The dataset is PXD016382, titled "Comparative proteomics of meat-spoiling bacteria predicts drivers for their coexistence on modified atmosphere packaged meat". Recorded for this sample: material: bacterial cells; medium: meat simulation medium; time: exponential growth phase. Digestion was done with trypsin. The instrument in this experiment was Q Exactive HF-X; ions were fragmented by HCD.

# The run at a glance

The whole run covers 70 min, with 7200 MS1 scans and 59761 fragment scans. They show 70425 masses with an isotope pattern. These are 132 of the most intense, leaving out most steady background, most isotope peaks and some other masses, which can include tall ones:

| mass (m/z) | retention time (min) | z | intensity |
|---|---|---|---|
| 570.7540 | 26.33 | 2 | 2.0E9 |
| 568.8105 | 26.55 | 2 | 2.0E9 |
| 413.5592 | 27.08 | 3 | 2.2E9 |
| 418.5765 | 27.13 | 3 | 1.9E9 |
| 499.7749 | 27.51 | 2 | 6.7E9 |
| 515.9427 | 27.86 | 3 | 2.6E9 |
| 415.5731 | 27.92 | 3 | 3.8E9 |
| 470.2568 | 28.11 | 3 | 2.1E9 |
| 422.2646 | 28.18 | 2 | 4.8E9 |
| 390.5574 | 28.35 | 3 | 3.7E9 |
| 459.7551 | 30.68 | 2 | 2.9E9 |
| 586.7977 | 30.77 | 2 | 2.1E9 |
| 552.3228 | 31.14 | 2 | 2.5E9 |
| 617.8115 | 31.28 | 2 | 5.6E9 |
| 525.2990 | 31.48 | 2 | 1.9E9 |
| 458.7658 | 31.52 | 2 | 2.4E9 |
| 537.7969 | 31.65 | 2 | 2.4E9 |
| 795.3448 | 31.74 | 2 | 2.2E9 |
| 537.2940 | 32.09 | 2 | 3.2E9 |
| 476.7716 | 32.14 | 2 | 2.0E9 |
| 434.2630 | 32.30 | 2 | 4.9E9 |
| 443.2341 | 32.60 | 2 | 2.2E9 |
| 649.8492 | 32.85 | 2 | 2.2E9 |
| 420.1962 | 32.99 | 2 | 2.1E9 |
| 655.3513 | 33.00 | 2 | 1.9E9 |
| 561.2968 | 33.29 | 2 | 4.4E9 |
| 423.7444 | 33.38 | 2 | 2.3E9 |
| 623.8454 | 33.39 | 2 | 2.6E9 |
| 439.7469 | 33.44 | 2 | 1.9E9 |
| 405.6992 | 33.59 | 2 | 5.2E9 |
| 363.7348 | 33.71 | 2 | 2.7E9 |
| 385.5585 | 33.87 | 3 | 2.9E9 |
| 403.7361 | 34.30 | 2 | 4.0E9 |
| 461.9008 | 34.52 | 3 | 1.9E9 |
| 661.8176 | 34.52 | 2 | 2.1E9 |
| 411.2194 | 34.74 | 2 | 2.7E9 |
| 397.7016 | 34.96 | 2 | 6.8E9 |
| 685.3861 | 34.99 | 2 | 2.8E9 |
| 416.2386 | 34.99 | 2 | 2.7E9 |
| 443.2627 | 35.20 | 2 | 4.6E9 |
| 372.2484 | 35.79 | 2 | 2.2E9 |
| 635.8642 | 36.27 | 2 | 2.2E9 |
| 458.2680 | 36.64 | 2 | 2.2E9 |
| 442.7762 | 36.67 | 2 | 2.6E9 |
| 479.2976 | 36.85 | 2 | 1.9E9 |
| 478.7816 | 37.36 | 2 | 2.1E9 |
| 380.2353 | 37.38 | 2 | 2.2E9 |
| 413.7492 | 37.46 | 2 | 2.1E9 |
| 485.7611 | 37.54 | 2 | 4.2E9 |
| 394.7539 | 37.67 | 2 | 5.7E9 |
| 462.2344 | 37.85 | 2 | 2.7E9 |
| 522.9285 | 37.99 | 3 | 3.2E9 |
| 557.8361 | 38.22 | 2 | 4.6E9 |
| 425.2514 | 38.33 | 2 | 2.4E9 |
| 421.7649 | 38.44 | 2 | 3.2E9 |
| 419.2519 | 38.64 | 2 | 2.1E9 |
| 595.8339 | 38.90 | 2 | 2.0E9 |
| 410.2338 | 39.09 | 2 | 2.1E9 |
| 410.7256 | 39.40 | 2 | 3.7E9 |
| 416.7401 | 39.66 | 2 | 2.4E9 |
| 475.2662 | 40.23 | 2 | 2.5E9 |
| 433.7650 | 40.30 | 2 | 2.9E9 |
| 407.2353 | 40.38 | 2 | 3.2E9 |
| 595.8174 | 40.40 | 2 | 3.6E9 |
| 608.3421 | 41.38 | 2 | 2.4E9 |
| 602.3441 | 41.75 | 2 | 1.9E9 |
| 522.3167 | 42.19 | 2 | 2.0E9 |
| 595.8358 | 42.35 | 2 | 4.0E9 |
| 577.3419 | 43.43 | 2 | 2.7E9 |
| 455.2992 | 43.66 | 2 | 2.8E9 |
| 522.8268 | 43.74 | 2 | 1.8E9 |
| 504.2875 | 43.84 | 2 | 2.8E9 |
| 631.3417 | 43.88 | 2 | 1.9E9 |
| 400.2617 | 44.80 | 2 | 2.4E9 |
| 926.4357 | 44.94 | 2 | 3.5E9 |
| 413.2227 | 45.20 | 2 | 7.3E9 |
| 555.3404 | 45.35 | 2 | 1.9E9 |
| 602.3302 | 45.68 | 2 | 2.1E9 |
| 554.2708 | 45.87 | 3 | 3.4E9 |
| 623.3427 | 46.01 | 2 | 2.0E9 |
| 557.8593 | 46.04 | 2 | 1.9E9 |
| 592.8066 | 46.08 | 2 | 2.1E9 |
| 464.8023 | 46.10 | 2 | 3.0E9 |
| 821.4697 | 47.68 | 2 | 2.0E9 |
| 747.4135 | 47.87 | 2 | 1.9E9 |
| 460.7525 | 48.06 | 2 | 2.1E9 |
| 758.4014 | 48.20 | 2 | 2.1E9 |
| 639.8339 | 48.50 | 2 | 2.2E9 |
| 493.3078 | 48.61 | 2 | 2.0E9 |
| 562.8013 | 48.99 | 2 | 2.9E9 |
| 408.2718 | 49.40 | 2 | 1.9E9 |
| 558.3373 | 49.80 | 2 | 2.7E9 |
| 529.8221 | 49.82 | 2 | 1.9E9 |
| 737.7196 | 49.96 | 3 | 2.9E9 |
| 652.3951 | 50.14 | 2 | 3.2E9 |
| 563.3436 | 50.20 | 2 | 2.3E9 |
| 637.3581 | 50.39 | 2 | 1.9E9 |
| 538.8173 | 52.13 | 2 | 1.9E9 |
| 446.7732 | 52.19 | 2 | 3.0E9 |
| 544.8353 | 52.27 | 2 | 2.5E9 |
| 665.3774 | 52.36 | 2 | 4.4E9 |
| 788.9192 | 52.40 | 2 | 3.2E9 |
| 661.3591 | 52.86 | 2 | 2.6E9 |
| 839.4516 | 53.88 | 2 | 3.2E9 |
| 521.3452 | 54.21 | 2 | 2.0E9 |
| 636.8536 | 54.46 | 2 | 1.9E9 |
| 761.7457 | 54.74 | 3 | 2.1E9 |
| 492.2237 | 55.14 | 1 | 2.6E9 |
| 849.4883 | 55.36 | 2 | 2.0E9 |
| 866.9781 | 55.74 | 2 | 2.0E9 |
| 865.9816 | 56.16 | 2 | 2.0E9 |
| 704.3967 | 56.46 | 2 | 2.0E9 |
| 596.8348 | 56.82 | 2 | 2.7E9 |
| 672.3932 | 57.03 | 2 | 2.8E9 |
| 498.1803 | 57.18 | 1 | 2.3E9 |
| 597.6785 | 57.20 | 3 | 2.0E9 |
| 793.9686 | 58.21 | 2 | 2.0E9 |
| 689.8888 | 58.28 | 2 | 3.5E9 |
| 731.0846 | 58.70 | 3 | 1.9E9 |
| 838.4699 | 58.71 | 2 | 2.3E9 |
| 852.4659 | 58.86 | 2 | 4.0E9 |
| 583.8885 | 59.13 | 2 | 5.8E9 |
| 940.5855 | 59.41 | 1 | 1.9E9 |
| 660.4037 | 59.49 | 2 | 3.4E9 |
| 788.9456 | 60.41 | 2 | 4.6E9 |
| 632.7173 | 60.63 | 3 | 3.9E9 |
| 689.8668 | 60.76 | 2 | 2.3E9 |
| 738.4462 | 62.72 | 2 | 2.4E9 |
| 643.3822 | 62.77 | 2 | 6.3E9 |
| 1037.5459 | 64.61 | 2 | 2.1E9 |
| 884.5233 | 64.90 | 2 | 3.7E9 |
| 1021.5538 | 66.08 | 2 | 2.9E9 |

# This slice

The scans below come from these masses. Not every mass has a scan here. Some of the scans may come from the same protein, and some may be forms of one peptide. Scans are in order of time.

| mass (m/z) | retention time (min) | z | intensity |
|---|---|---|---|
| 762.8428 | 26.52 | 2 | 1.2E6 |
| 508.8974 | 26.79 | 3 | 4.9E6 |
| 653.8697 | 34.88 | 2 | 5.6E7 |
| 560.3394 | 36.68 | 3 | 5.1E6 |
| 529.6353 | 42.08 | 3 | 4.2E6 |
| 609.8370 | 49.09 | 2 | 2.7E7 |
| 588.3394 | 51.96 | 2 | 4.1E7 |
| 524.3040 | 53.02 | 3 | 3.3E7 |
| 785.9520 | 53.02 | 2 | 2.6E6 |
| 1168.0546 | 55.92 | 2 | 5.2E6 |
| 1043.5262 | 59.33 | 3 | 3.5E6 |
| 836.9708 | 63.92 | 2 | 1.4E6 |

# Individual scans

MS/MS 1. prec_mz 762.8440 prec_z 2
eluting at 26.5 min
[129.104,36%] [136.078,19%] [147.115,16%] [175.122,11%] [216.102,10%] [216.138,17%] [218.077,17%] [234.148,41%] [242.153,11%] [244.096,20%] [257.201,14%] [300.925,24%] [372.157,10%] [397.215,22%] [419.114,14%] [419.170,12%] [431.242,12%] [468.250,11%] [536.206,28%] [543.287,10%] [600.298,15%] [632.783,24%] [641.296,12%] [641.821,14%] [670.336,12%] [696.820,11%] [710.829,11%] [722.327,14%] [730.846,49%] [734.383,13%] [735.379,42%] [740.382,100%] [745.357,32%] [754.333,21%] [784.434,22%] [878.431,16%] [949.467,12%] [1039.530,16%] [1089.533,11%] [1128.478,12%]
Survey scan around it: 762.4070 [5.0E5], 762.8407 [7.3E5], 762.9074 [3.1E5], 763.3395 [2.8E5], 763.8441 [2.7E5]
Rank 1: NEQGM[Oxidation]AHAAMAYSK
ID confidence: firm
From: 3D-(3,5/4)-trihydroxycyclohexane-1,2-dione acylhydrolase (Decyclizing) (iolD, A0A1D2LCV4)
Peak labels: 129.104 is y1-H2O; 136.078 is Imm-Y; 147.115 is y1; 216.102 is a2; 216.138 is y2-H2O; 234.148 is y2; 244.096 is b2; 372.157 is b3; 397.215 is y3; 419.170 is b8-H2O²⁺; 468.250 is y4; 632.783 is y12-NH3²⁺; 641.296 is y12²⁺; 670.336 is y6; 696.820 is y13-H2O²⁺; 730.846 is precursor-CH4SO²⁺; 754.333 is precursor-NH3²⁺; 878.431 is y8; 949.467 is y9; 1089.533 is y11-CH4SO; 1128.478 is b11

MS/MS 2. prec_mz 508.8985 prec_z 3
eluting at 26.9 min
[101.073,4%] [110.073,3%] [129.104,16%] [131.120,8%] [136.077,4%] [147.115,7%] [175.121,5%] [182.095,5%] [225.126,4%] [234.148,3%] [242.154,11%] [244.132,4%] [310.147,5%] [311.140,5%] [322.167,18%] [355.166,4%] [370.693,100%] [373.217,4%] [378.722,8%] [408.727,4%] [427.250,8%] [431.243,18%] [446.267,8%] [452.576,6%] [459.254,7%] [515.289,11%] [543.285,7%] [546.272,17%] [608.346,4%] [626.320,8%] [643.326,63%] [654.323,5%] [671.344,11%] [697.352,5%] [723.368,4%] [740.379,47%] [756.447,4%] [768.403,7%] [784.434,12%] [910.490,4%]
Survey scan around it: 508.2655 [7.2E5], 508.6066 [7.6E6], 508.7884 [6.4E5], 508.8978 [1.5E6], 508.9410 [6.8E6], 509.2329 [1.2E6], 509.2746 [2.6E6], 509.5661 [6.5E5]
Rank 1: NEQGMAHAAM[Oxidation]AYSK
ID confidence: speculative
Runners-up: NEQGM[Oxidation]AHAAMAYSK [speculative]
From: 3D-(3,5/4)-trihydroxycyclohexane-1,2-dione acylhydrolase (Decyclizing) (iolD, A0A1D2LCV4), if the peptide is right
Peak labels, assuming the first: 110.073 is Imm-H; 136.077 is Imm-Y; 147.115 is y1; 234.148 is y2

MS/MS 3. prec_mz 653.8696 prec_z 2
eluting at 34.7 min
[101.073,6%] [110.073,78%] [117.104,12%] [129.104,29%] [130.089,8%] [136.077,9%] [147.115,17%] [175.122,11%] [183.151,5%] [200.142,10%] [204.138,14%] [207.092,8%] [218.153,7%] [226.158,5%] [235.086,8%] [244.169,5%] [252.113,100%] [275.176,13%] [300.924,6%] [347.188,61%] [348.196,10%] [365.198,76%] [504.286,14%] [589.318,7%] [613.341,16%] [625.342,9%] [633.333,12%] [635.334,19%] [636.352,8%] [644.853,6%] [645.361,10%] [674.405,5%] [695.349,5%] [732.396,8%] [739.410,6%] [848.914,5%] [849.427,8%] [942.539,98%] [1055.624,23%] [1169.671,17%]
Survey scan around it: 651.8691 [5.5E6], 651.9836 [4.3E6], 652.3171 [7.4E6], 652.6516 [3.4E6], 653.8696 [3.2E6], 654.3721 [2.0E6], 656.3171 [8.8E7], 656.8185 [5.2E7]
Rank 1: HNIPLVETQAGK
ID confidence: firm
From: 3D-(3,5/4)-trihydroxycyclohexane-1,2-dione acylhydrolase (Decyclizing) (iolD, A0A1D2LCV4)
Peak labels: 101.073 is Imm-Q; 110.073 is Imm-H; 129.104 is y1-H2O; 130.089 is y1-NH3; 147.115 is y1; 204.138 is y2; 235.086 is b2-NH3; 252.113 is b2; 275.176 is y3; 347.188 is b3-H2O; 365.198 is b3; 504.286 is y5; 633.333 is y6; 645.361 is precursor-NH3²⁺; 674.405 is b6; 732.396 is y7; 942.539 is y9; 1055.624 is y10; 1169.671 is y11

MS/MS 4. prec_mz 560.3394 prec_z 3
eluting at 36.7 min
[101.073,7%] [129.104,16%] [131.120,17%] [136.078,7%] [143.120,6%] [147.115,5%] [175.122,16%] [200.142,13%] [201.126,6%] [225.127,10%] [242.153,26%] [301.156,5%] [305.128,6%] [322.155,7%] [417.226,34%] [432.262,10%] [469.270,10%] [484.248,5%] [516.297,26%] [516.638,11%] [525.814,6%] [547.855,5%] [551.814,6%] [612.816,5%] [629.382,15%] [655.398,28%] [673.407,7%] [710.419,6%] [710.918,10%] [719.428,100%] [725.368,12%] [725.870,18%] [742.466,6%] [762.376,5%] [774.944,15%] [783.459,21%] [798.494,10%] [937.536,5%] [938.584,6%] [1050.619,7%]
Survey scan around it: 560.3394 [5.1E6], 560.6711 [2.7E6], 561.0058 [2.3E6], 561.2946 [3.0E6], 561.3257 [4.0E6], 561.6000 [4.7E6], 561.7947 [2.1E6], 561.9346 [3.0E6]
Rank 1: IQQSQRPVIIVGGGAR
ID confidence: firm
From: 3D-(3,5/4)-trihydroxycyclohexane-1,2-dione acylhydrolase (Decyclizing) (iolD, A0A1D2LCV4)
Peak labels: 101.073 is Imm-Q; 175.122 is y1; 225.127 is b2-NH3; 242.153 is b2; 417.226 is y5; 469.270 is b8²⁺; 516.297 is y6; 525.814 is b9²⁺; 547.855 is y11²⁺; 629.382 is y7; 655.398 is y13²⁺; 710.419 is y14-H2O²⁺; 710.918 is y14-NH3²⁺; 719.428 is y14²⁺; 742.466 is y8; 774.944 is y15-NH3²⁺; 783.459 is y15²⁺; 937.536 is b8; 938.584 is y10; 1050.619 is b9

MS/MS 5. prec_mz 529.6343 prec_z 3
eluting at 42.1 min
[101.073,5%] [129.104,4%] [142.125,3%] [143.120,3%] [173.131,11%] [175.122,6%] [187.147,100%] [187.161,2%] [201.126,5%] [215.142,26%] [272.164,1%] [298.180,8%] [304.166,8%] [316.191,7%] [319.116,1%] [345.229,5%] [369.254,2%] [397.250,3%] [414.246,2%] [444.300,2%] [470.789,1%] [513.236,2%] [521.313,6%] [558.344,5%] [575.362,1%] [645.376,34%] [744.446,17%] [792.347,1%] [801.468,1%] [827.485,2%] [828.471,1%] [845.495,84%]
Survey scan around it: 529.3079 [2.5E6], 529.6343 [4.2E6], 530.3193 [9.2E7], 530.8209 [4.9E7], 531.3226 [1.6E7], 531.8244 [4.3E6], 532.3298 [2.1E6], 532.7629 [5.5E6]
Rank 1: IQRPEQLM[Oxidation]SSLLR
ID confidence: tentative
From: 3D-(3,5/4)-trihydroxycyclohexane-1,2-dione acylhydrolase (Decyclizing) (iolD, A0A1D2LCV4), if the peptide is right
Peak labels: 175.122 is y1; 304.166 is b5-NH3²⁺; 575.362 is y5

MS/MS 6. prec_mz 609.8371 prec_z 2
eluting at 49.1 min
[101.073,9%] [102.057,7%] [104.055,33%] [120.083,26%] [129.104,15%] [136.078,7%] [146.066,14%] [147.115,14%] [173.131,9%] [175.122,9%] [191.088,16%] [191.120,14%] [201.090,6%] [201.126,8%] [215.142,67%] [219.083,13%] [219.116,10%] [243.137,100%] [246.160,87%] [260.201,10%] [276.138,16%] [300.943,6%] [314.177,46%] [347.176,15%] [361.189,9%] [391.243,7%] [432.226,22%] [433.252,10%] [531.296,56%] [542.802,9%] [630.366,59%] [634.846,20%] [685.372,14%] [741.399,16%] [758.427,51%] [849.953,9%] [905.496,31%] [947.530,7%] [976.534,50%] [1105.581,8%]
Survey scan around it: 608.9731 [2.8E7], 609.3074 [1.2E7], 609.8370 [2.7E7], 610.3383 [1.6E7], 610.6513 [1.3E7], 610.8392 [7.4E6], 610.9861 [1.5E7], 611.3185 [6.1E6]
Rank 1: LEAFQVVADAR
ID confidence: firm
From: 3D-(3,5/4)-trihydroxycyclohexane-1,2-dione acylhydrolase (Decyclizing) (iolD, A0A1D2LCV4)
Peak labels: 101.073 is Imm-Q; 102.057 is Imm-E; 120.083 is Imm-F; 175.122 is y1; 191.120 is internal AF-CO; 201.090 is internal EA; 215.142 is a2; 219.116 is internal AF; 243.137 is b2; 246.160 is y2; 276.138 is internal FQ; 314.177 is b3; 347.176 is internal AFQ; 361.189 is y3; 432.226 is y4; 531.296 is y5; 630.366 is y6; 741.399 is y7-NH3; 758.427 is y7; 905.496 is y8; 976.534 is y9; 1105.581 is y10

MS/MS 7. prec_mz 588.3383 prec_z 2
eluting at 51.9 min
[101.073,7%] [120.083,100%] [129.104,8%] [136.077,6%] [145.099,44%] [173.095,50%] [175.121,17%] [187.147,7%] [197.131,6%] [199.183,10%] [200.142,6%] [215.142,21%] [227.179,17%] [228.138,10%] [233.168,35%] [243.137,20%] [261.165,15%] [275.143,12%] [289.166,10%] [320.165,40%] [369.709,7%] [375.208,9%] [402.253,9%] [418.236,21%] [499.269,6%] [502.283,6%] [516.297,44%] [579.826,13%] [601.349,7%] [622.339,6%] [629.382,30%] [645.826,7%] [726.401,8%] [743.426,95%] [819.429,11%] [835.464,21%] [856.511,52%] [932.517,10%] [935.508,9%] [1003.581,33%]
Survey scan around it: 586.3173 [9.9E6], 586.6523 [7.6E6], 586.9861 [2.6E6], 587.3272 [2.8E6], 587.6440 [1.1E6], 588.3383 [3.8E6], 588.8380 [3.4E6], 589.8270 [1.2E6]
Rank 1: TAFLNININR
ID confidence: firm
From: 3D-(3,5/4)-trihydroxycyclohexane-1,2-dione acylhydrolase (Decyclizing) (iolD, A0A1D2LCV4)
Peak labels: 120.083 is Imm-F; 145.099 is a2; 173.095 is b2; 175.121 is y1; 200.142 is internal LN-CO; 228.138 is internal LN; 233.168 is internal FL-CO; 261.165 is internal FL; 289.166 is y2; 320.165 is b3; 375.208 is internal FLN; 402.253 is y3; 499.269 is y4-NH3; 516.297 is y4; 579.826 is precursor-NH3²⁺; 629.382 is y5; 726.401 is y6-NH3; 743.426 is y6; 856.511 is y7; 1003.581 is y8

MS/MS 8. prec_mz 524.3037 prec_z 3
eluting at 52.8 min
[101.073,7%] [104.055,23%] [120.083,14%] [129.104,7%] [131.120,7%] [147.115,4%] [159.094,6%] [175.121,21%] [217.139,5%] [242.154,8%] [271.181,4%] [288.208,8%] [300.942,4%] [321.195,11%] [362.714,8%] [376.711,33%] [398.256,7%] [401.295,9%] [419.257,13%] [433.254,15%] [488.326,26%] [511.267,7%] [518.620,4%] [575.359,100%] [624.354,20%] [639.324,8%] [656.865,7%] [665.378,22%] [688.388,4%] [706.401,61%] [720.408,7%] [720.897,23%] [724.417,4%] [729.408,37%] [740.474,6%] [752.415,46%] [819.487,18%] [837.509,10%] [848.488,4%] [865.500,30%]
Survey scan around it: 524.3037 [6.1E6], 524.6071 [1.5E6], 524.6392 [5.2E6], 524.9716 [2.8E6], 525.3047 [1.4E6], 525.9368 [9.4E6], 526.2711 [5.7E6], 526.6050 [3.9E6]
Rank 1: IQRPEQLMSSLLR
ID confidence: firm
From: 3D-(3,5/4)-trihydroxycyclohexane-1,2-dione acylhydrolase (Decyclizing) (iolD, A0A1D2LCV4)
Peak labels: 101.073 is Imm-Q; 104.055 is Imm-M; 175.121 is y1; 242.154 is b2; 271.181 is y2-NH3; 288.208 is y2; 376.711 is b6²⁺; 398.256 is b3; 401.295 is y3; 433.254 is b7²⁺; 488.326 is y4; 511.267 is internal QRPE; 575.359 is y5; 624.354 is b5; 656.865 is y11-NH3²⁺; 665.378 is y11²⁺; 688.388 is y6-H2O; 706.401 is y6; 720.408 is y12-H2O²⁺; 720.897 is y12-NH3²⁺; 724.417 is a6; 729.408 is y12²⁺; 752.415 is b6; 819.487 is y7; 837.509 is a7; 865.500 is b7

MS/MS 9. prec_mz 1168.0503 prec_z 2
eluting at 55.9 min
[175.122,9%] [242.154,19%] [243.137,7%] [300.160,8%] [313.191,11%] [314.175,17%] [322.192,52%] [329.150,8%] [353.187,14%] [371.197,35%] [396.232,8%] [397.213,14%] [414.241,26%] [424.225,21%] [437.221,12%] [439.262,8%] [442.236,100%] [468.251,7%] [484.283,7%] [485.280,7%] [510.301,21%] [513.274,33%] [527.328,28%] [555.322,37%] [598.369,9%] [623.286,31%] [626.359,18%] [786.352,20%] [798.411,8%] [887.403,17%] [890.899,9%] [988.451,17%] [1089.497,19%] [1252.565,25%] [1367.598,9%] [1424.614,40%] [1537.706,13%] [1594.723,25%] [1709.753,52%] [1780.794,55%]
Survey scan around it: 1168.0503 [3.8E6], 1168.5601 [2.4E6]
Rank 1: AGLEAIAN[Deamidated]GLGDYTTTYGEDFR
ID confidence: firm
From: 3D-(3,5/4)-trihydroxycyclohexane-1,2-dione acylhydrolase (Decyclizing) (iolD, A0A1D2LCV4)
Peak labels: 175.122 is y1; 242.154 is b3; 243.137 is internal LE; 300.160 is internal GLE; 314.175 is internal LEA; 322.192 is y2; 353.187 is b4-H2O; 371.197 is b4; 414.241 is a5; 424.225 is b5-H2O; 437.221 is y3; 442.236 is b5; 527.328 is a6; 555.322 is b6; 623.286 is y5; 626.359 is b7; 786.352 is y6; 798.411 is b9; 887.403 is y7; 890.899 is y16²⁺; 988.451 is y8; 1089.497 is y9; 1252.565 is y10; 1367.598 is y11; 1424.614 is y12; 1537.706 is y13; 1594.723 is y14; 1709.753 is y15; 1780.794 is y16

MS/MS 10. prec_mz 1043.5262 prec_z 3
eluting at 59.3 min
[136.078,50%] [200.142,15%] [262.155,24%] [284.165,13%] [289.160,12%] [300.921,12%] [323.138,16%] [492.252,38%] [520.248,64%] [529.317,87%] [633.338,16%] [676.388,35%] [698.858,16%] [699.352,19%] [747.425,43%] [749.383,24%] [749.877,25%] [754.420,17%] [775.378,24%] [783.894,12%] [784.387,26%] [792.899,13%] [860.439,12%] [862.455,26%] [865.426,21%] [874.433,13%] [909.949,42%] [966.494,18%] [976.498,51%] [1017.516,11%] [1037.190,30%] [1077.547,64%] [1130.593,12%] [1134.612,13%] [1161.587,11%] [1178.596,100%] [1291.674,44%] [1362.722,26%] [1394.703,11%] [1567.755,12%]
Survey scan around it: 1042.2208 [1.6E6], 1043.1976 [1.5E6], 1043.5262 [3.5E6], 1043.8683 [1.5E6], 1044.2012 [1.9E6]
Rank 1: QPDPVLQ[Deamidated]QLEHETSYAITTNDAFPAVSR
ID confidence: speculative
Runners-up: QPDPVLQQ[Deamidated]LEHETSYAITTNDAFPAVSR [speculative]; QPDPVLQQLEHETSYAITTNDAFPAVSR isolated at M+1 [speculative]; Q[Deamidated]PDPVLQQLEHETSYAITTNDAFPAVSR [speculative]
From: 3D-(3,5/4)-trihydroxycyclohexane-1,2-dione acylhydrolase (Decyclizing) (iolD, A0A1D2LCV4)
Peak labels, assuming the first: 136.078 is Imm-Y; 262.155 is y2; 323.138 is b3-H2O; 520.248 is b5-NH3; 529.317 is y5; 633.338 is b6-NH3; 676.388 is y6; 699.352 is b12-H2O²⁺; 747.425 is y7; 749.877 is b13-H2O²⁺; 862.455 is y8; 976.498 is y9; 1017.516 is b18-H2O²⁺; 1077.547 is y10; 1178.596 is y11; 1291.674 is y12; 1362.722 is y13; 1394.703 is y25²⁺

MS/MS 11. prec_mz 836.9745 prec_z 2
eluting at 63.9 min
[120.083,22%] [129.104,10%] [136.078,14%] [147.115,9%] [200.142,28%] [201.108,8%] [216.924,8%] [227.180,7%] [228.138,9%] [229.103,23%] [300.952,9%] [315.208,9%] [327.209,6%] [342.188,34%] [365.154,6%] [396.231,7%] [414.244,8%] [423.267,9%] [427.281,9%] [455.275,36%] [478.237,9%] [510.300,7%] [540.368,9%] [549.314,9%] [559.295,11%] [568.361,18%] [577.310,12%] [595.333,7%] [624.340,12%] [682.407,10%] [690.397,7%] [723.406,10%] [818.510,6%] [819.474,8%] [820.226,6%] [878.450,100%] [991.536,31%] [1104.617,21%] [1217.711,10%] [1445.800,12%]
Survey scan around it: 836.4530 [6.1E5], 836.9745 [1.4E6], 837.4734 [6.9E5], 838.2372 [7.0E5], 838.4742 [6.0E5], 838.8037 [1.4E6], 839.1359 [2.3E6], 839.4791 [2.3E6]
Rank 1: NIPMLLLPADTFATR
ID confidence: good
From: 3D-(3,5/4)-trihydroxycyclohexane-1,2-dione acylhydrolase (Decyclizing) (iolD, A0A1D2LCV4)
Peak labels: 120.083 is Imm-F; 200.142 is a2; 201.108 is internal PM-CO; 227.180 is internal LL; 228.138 is b2; 229.103 is internal PM; 342.188 is internal IPM; 455.275 is internal IPML; 568.361 is internal PMLLL; 595.333 is y5; 682.407 is b6; 723.406 is y13²⁺; 878.450 is y8; 991.536 is y9; 1104.617 is y10; 1217.711 is y11; 1445.800 is y13

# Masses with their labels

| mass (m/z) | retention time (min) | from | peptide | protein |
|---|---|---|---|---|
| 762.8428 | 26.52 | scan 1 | NEQGM[Oxidation]AHAAMAYSK | iolD |
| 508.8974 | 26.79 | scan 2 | NEQGMAHAAM[Oxidation]AYSK (only a guess) | iolD, if the peptide is right |
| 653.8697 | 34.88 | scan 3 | HNIPLVETQAGK | iolD |
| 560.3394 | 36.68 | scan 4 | IQQSQRPVIIVGGGAR | iolD |
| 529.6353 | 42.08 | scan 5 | IQRPEQLM[Oxidation]SSLLR (uncertain) | iolD, if the peptide is right |
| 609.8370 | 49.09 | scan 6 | LEAFQVVADAR | iolD |
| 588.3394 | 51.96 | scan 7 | TAFLNININR | iolD |
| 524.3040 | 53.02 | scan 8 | IQRPEQLMSSLLR | iolD |
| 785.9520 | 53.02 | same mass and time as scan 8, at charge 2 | IQRPEQLMSSLLR | iolD |
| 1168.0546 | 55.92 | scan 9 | AGLEAIAN[Deamidated]GLGDYTTTYGEDFR | iolD |
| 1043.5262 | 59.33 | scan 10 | QPDPVLQ[Deamidated]QLEHETSYAITTNDAFPAVSR (uncertain) | iolD |
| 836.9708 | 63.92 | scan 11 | NIPMLLLPADTFATR | iolD |

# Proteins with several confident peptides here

- Scans 1, 3, 4, 6, 7, 8, 9, 10 and 11: 9 peptides of 3D-(3,5/4)-trihydroxycyclohexane-1,2-dione acylhydrolase (Decyclizing) (iolD, A0A1D2LCV4). These scans cover residues 64-77, 109-151, 156-168, 226-241, 256-267, 321-330 and 336-368 of its 635 residues. Scans 2 and 5 may belong here too.